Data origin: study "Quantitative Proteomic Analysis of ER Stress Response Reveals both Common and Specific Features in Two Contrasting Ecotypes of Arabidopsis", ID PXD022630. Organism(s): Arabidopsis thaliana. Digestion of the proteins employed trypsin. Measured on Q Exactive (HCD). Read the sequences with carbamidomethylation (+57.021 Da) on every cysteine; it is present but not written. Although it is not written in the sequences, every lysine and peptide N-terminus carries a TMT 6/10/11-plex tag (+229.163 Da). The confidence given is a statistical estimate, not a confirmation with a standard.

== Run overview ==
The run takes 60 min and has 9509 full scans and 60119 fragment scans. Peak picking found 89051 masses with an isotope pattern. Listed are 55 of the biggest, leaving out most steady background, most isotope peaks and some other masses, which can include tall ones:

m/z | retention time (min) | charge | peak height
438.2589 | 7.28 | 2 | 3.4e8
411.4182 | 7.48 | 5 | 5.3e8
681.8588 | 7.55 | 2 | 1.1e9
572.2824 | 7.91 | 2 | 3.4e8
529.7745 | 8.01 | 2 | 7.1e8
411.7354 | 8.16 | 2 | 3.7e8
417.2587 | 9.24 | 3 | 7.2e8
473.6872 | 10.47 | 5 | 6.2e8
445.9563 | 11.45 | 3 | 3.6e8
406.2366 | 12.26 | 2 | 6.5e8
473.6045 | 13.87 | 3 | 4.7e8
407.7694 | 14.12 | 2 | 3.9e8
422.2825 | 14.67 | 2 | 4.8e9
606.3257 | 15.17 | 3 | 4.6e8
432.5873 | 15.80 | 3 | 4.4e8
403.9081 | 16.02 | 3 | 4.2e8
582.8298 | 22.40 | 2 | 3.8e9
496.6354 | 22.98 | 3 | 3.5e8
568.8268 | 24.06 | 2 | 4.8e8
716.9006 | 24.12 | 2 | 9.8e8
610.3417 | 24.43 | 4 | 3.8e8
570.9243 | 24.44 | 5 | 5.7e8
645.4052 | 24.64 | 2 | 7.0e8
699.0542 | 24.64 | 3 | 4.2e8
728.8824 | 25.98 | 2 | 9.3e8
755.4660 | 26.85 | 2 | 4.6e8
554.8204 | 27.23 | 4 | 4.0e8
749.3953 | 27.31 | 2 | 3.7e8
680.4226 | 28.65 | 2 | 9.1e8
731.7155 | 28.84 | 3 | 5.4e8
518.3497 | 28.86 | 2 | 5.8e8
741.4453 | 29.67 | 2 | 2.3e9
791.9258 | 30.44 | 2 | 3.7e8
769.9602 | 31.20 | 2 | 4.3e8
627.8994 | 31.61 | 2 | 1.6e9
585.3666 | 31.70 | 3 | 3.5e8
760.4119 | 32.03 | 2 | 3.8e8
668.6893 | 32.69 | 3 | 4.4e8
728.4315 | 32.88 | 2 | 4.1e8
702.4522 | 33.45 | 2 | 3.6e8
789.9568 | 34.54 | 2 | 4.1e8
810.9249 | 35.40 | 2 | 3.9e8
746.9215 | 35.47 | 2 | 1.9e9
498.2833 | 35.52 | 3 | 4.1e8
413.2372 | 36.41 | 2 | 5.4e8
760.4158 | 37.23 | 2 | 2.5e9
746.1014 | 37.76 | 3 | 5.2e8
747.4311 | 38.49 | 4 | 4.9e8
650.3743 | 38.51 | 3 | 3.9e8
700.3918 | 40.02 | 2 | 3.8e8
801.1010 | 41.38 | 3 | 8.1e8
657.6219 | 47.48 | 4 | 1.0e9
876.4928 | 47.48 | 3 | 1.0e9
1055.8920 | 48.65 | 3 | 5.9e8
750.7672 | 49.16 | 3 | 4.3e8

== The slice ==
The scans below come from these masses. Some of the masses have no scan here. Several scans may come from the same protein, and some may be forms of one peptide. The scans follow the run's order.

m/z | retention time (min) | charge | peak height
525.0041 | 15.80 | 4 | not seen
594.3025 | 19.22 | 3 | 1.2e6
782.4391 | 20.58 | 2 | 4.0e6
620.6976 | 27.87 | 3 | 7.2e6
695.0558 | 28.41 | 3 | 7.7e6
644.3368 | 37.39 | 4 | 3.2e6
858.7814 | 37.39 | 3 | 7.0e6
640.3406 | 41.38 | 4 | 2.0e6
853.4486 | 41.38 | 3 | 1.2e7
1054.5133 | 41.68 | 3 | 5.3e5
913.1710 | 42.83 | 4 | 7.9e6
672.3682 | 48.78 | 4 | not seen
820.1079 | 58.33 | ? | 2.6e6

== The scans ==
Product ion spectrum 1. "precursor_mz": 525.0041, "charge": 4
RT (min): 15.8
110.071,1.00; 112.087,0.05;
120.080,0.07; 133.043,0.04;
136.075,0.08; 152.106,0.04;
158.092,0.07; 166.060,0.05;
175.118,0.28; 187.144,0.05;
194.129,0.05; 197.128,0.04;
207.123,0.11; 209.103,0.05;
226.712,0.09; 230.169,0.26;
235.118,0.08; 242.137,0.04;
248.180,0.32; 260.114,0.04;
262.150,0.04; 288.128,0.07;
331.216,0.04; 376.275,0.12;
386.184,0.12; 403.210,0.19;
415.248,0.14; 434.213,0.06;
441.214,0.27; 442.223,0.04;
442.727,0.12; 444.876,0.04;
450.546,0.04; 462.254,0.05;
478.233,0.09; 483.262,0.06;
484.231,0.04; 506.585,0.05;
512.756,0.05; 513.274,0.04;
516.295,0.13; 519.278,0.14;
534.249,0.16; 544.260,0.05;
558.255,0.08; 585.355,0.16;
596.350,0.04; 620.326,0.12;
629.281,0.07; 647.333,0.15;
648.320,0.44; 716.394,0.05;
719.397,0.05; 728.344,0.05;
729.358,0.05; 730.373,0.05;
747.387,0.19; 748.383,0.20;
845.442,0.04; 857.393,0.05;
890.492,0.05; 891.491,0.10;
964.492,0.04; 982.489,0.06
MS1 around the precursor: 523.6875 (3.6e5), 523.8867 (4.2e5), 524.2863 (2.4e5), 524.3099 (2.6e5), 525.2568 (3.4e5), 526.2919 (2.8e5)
Suggested sequence: TMGEVHACPHTLMPMR, very strong
Source protein: 12-oxophytodienoate reductase 1 (OPR1, Q8LAH7)
Explained peaks: 110.071 imm H, 112.087 imm R-NH3, 133.043 imm C(cam), 158.092 y1-NH3, 175.118 y1, 207.123 int. PH-CO, 209.103 int. HA, 230.169 tag ion, 235.118 int. PH, 331.216 b1, 386.184 y3-NH3, 403.210 y3, 434.213 y7-H2O^2, 442.727 b6^2, 450.546 b10^3, 462.254 b2, 484.231 b11^3, 519.278 b3, 534.249 y4, 558.255 b8^2, 620.326 a4, 647.333 y5, 648.320 b4, 719.397 a5, 730.373 y6-H2O, 747.387 b5, 748.383 y6, 964.492 y8-H2O, 982.489 y8

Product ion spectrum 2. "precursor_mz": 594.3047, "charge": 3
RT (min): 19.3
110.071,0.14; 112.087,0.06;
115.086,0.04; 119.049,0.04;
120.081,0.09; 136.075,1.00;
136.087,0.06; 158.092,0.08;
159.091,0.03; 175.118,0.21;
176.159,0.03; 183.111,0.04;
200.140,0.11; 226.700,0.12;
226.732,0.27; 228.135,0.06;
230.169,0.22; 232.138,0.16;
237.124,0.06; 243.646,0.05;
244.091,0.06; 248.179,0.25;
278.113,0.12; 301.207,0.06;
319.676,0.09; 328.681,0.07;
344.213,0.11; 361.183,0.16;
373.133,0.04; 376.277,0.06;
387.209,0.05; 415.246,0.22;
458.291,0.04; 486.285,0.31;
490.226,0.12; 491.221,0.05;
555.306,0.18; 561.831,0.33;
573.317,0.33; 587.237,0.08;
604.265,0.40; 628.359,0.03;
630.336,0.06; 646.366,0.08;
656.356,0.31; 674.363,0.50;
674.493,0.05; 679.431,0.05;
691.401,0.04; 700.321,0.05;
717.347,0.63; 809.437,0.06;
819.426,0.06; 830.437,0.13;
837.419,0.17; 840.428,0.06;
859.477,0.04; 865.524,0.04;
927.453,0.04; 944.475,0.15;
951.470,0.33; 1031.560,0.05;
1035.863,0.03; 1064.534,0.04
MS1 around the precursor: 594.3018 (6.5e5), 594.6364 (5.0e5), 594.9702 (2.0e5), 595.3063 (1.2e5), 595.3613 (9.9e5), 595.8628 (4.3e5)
Suggested sequence: NAASTYNILNEEGR, very strong
Source protein: NADH dehydrogenase [ubiquinone] 1 alpha subcomplex assembly factor 3 (AXX17_At3g54560, A0A178VD63)
Explained peaks: 112.087 imm R-NH3, 136.075 imm Y, 158.092 y1-NH3, 175.118 y1, 200.140 int. NI-CO, 228.135 int. NI, 230.169 tag ion, 232.138 y2, 244.091 int. NE, 278.113 int. YN, 344.213 b1, 361.183 y3, 373.133 int. NEE, 415.246 b2, 458.291 a3, 486.285 b3, 490.226 y4, 491.221 y4 13C, 555.306 b4-H2O, 573.317 b4, 587.237 y5-NH3, 604.265 y5, 646.366 a5, 656.356 b5-H2O, 674.363 b5, 700.321 y6-NH3, 717.347 y6, 809.437 a6, 819.426 b6-H2O, 830.437 y7, 837.419 b6, 927.453 y8-NH3, 944.475 y8, 951.470 b7, 1064.534 b8

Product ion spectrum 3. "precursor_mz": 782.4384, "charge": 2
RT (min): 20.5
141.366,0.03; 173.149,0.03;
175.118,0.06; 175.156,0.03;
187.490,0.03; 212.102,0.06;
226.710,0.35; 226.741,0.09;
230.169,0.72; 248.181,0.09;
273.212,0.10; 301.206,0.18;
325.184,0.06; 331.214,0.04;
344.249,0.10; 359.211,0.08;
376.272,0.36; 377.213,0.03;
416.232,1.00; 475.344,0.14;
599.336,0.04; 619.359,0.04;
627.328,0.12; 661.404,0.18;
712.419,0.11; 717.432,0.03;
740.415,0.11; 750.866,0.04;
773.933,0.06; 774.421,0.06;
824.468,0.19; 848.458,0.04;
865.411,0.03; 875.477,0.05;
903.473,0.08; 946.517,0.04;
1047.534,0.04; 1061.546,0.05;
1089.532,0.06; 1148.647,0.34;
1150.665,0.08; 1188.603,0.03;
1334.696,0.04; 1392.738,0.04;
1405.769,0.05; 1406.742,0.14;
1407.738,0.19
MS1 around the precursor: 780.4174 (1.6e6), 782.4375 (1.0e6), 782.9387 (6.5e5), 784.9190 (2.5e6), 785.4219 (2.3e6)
Suggested sequence: ADPNLYGEVK, very strong
Source protein: sn-2 acyl-lipid omega-3 desaturase (ferredoxin), chloroplastic (FAD7, P46310)
Explained peaks: 212.102 int. PN, 230.169 tag ion, 273.212 a1, 301.206 b1, 325.184 int. PNL, 376.272 y1, 416.232 b2, 475.344 y2, 599.336 a4, 627.328 b4, 661.404 y4, 712.419 a5, 740.415 b5, 773.933 p-NH3^2, 824.468 y5, 875.477 a6, 903.473 b6, 1061.546 a8, 1089.532 b8, 1148.647 y8, 1188.603 b9

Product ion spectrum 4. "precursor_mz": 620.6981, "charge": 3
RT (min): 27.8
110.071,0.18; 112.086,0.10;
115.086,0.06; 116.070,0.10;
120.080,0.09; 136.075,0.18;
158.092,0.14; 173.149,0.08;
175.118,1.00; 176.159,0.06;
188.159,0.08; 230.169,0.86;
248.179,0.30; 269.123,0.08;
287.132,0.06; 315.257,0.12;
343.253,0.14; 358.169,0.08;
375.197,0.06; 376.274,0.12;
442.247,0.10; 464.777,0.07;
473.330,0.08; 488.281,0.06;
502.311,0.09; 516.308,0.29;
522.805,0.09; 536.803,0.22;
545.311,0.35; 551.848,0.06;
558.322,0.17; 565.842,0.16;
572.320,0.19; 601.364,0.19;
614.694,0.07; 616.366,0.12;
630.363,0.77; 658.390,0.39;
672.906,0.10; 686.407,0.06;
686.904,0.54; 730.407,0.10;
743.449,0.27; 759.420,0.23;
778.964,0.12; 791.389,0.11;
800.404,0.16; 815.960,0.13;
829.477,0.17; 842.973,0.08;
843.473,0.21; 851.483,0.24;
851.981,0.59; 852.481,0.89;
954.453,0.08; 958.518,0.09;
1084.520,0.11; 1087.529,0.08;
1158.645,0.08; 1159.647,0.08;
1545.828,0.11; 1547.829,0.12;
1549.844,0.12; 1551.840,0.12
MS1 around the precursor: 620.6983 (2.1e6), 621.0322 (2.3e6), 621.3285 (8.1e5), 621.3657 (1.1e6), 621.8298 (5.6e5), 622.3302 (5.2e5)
Suggested sequence: LSDKEVELLAER, very strong
Source protein: Phosphoethanolamine N-methyltransferase 1 (NMT1, Q9FR44)
Explained peaks: 112.086 imm R-NH3, 158.092 y1-NH3, 175.118 y1, 230.169 tag ion, 287.132 y2-NH3, 315.257 a1, 343.253 b1, 358.169 y3-NH3, 375.197 y3, 488.281 y4, 516.308 b5^2, 545.311 b3, 565.842 b6^2, 601.364 y5, 614.694 p-H2O^3, 630.363 b7^2, 658.390 y9^2, 686.904 b8^2, 730.407 y6, 743.449 b9^2, 759.420 y11^2, 778.964 b10^2, 829.477 y7, 958.518 y8

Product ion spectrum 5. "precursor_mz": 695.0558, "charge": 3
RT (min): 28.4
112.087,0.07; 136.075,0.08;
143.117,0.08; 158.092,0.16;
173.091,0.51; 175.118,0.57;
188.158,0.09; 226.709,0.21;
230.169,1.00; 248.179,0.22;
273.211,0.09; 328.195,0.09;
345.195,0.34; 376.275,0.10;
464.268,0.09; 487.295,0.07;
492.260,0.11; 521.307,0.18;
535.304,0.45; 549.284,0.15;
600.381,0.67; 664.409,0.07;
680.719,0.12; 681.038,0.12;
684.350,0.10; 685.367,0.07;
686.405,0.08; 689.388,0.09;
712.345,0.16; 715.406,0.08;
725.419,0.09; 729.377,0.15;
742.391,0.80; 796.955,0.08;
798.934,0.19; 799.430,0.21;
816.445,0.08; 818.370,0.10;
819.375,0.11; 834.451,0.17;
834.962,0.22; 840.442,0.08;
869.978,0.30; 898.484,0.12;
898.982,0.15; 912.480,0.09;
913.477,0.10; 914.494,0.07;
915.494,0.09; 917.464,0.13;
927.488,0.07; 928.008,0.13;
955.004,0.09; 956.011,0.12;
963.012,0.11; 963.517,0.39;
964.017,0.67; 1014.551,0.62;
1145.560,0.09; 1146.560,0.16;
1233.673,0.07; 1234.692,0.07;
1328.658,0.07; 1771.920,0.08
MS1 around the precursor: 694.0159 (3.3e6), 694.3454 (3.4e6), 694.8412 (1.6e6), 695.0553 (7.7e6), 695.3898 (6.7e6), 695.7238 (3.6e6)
Suggested sequence: DFGYKPTTDLAAGLR, very strong
Source protein: UDP-glucuronate 4-epimerase 6 (GAE6, Q9LIS3)
Explained peaks: 112.087 imm R-NH3, 136.075 imm Y, 158.092 y1-NH3, 175.118 y1, 230.169 tag ion, 328.195 y3-NH3, 345.195 b1, 464.268 a2, 487.295 y5, 492.260 b2, 535.304 b5^2, 549.284 b3, 600.381 y6, 684.350 a4, 686.405 y11^2, 712.345 b4, 715.406 y7, 725.419 int. FGYK, 742.391 b9^2, 798.934 b10^2, 799.430 y8-NH3, 816.445 y8, 834.451 b11^2, 834.962 b11^2 13C, 869.978 b12^2, 898.484 b13^2, 898.982 b13^2 13C, 1014.551 y10

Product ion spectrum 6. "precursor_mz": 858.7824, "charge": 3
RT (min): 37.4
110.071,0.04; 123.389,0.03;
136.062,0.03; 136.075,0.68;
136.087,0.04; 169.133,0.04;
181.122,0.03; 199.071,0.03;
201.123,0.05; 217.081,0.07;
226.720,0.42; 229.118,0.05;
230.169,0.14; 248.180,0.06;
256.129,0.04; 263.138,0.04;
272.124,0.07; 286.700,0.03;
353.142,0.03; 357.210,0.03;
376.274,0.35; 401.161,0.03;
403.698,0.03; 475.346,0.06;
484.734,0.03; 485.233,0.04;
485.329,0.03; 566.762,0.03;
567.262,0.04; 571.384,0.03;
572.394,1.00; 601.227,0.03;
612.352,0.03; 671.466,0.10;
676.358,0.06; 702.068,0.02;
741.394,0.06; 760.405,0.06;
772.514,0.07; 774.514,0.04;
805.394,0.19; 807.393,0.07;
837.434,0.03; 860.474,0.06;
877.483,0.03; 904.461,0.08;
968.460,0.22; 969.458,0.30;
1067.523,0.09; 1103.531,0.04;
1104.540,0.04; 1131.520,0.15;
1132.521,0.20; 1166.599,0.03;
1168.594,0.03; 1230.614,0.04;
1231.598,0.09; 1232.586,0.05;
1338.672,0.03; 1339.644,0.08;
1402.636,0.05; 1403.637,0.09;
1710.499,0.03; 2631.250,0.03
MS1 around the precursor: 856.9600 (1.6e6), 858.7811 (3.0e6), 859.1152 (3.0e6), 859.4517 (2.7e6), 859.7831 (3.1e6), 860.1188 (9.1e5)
Suggested sequence: AM[Oxidation]LDEYYVGDIDTATVPVK, very strong
Source protein: Cytochrome B5 isoform D (CYTB5-D, Q9ZWT2)
Explained peaks: 136.075 imm Y, 199.071 int. DT-H2O, 201.123 int. TV, 217.081 int. DT, 229.118 int. LD, 230.169 tag ion, 263.138 int. YV, 272.124 int. VGD, 286.700 y3^2, 376.274 y1, 401.161 int. GDID, 475.346 y2, 572.394 y3, 612.352 b4-CH4SO, 671.466 y4, 676.358 b4, 741.394 b5-CH4SO, 772.514 y5, 805.394 b5, 904.461 b6-CH4SO, 968.460 b6, 1067.523 b7-CH4SO, 1103.531 a7, 1104.540 a7 13C, 1131.520 b7, 1132.521 b7 13C, 1166.599 b8-CH4SO, 1402.636 b10

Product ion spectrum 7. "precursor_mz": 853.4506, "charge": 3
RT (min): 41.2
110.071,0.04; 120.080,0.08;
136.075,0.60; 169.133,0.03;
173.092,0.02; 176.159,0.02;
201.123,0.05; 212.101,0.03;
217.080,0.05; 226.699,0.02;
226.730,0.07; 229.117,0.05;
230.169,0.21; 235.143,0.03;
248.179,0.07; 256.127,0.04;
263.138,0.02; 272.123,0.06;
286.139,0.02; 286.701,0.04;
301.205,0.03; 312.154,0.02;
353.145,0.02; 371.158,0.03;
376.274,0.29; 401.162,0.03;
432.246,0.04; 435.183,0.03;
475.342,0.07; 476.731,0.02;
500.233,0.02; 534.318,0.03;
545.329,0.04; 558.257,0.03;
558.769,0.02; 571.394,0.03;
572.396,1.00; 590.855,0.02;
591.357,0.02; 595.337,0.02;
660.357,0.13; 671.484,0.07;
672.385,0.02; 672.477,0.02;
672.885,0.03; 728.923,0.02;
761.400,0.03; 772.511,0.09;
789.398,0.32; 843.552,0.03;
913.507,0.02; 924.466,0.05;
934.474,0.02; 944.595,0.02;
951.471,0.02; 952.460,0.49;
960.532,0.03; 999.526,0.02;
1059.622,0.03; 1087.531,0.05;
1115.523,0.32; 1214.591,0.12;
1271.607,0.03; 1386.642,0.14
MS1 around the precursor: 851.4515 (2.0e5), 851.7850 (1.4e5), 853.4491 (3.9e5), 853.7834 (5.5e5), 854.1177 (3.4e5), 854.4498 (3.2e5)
Compared with scan 6, this peptide measures about 16.00 Da lighter. Recurring here: scan 6's y1, y2, y3, y3^2 and y5. Moved by the same mass: that scan's b4 to 660.357, b5 to 789.398, b6 to 952.460, b7 to 1115.523, b10 to 1386.642.
Suggested sequence: AMLDEYYVGDIDTATVPVK, very strong
Source protein: Cytochrome B5 isoform D (CYTB5-D, Q9ZWT2)
Explained peaks: 136.075 imm Y, 173.092 int. TA, 201.123 int. TV, 217.080 int. DT, 229.117 int. LD, 230.169 tag ion, 235.143 int. YV-CO, 263.138 int. YV, 272.123 int. VGD, 286.139 int. GDI, 286.701 y3^2, 301.205 b1, 376.274 y1, 401.162 int. GDID, 432.246 b2, 435.183 int. YVGD, 475.342 y2, 545.329 b3, 572.396 y3, 660.357 b4, 672.885 y11^2, 761.400 a5, 772.511 y5, 789.398 b5, 843.552 y6, 924.466 a6, 944.595 y7, 952.460 b6, 1059.622 y8, 1087.531 a7, 1115.523 b7, 1214.591 b8, 1271.607 b9, 1386.642 b10

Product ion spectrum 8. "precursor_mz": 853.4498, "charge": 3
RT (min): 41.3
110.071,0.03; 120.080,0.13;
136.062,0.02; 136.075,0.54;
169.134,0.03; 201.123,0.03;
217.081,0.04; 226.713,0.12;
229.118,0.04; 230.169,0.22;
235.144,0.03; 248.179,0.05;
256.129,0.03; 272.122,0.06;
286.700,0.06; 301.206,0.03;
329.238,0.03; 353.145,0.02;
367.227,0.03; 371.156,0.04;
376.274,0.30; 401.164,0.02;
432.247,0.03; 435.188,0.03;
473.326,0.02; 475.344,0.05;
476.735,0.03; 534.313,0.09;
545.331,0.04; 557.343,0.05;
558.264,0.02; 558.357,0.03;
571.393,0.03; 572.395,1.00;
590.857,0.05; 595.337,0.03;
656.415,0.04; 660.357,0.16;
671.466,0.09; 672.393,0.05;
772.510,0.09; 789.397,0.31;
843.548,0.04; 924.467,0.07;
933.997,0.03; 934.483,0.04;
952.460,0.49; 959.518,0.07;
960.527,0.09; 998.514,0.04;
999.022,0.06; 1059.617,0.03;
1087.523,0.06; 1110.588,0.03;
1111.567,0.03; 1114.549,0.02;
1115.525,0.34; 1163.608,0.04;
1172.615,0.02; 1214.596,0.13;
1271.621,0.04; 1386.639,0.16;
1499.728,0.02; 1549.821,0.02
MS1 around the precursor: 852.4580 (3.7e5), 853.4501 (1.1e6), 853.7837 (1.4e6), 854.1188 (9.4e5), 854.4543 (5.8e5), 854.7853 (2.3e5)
Same precursor as scan 7 and at about the same time. The peaks in common include scan 7's b10, y1, y2, y3, y3^2, y5, y6 and y8.
Suggested sequence: AMLDEYYVGDIDTATVPVK, very strong
Source protein: Cytochrome B5 isoform D (CYTB5-D, Q9ZWT2)
Explained peaks: 136.075 imm Y, 201.123 int. TV, 217.081 int. DT, 229.118 int. LD, 230.169 tag ion, 272.122 int. VGD, 286.700 y3^2, 301.206 b1, 376.274 y1, 401.164 int. GDID, 432.247 b2, 435.188 int. YVGD, 475.344 y2, 545.331 b3, 572.395 y3, 660.357 b4, 671.466 y4, 772.510 y5, 789.397 b5, 843.548 y6, 924.467 a6, 952.460 b6, 998.514 y16-H2O^2, 999.022 y16-H2O^2 13C, 1059.617 y8, 1087.523 a7, 1115.525 b7, 1214.596 b8, 1271.621 b9, 1386.639 b10, 1499.728 b11

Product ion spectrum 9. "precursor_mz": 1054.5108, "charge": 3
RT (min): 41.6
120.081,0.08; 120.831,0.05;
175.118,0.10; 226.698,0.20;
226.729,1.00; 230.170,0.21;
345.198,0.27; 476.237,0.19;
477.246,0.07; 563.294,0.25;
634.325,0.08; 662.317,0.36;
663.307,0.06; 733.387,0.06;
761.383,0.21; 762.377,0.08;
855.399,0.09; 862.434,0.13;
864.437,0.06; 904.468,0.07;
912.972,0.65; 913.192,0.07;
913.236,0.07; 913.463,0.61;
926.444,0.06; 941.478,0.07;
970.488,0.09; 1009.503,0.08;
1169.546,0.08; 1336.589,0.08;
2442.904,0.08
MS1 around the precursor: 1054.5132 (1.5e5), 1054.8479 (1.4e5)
Suggested sequence: DMWVTFPDDPSKDELAYEGPSFR isolated at M+1, very strong
Source protein: AT5g05990/K18J17_19 (At5g05990, Q9FI87)
Explained peaks: 120.081 imm F, 175.118 y1, 230.170 tag ion, 345.198 b1, 476.237 b2, 477.246 b2 13C, 563.294 y5, 634.325 a3, 662.317 b3, 733.387 a4, 761.383 b4, 762.377 b4 13C, 855.399 y7, 862.434 b5, 864.437 y13^2, 912.972 y14^2, 913.463 y14^2 13C, 926.444 y8, 970.488 y15^2, 1009.503 b6

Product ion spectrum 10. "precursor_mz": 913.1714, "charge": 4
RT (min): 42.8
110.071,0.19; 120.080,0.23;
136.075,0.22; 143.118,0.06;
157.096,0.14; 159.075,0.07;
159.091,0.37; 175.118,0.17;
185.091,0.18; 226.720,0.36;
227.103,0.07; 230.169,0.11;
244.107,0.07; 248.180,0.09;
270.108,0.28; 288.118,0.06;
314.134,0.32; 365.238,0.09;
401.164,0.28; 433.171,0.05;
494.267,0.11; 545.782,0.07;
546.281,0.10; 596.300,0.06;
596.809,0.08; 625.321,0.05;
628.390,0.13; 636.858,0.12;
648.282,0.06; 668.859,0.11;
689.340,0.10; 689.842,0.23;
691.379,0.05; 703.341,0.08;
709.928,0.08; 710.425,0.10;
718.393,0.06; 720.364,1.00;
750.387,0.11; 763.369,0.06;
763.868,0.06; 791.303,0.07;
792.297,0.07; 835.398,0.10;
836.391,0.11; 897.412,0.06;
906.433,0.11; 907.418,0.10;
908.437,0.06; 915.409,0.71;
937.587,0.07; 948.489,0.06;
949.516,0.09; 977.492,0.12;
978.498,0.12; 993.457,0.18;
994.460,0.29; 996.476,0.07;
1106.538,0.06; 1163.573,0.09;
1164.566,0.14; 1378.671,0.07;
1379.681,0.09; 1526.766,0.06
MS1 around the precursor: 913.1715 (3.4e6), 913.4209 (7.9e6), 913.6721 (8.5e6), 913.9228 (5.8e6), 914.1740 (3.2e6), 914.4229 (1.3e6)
Suggested sequence: none found

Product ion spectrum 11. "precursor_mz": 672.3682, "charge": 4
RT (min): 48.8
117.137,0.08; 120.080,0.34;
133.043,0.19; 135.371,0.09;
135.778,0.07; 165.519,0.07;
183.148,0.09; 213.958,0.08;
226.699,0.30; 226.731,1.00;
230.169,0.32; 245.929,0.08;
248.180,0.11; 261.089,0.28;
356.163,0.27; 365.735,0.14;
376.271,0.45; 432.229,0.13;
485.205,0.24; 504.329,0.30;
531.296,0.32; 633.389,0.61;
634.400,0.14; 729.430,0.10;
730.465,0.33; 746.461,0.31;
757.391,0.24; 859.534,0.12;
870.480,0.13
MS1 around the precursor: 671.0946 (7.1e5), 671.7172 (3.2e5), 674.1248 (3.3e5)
Suggested sequence: no reliable match

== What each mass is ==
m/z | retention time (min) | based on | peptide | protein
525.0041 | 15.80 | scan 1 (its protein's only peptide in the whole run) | TMGEVHACPHTLMPMR | OPR1 (rests on one peptide)
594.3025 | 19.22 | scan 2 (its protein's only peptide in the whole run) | NAASTYNILNEEGR | NADH dehydrogenase [ubiquinone] 1 alpha subcomplex assembly factor 3 (A0A178VD63) (rests on one peptide)
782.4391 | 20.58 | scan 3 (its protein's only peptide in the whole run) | ADPNLYGEVK | FAD7 (rests on one peptide)
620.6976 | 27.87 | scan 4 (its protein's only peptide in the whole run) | LSDKEVELLAER | NMT1 (rests on one peptide)
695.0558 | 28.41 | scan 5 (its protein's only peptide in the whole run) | DFGYKPTTDLAAGLR | GAE6 (rests on one peptide)
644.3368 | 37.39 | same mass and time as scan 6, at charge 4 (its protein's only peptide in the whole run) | AM[Oxidation]LDEYYVGDIDTATVPVK | CYTB5-D (rests on one peptide)
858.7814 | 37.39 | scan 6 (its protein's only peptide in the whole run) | AM[Oxidation]LDEYYVGDIDTATVPVK | CYTB5-D (rests on one peptide)
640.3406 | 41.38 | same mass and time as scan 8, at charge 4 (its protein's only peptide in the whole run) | AMLDEYYVGDIDTATVPVK | CYTB5-D (rests on one peptide)
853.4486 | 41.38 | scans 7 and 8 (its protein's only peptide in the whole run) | AMLDEYYVGDIDTATVPVK | CYTB5-D (rests on one peptide)
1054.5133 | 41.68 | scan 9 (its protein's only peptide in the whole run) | DMWVTFPDDPSKDELAYEGPSFR isolated at M+1 | AT5g05990/K18J17_19 (Q9FI87) (rests on one peptide)
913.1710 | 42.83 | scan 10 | unassigned | -
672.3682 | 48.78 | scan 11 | unassigned | -
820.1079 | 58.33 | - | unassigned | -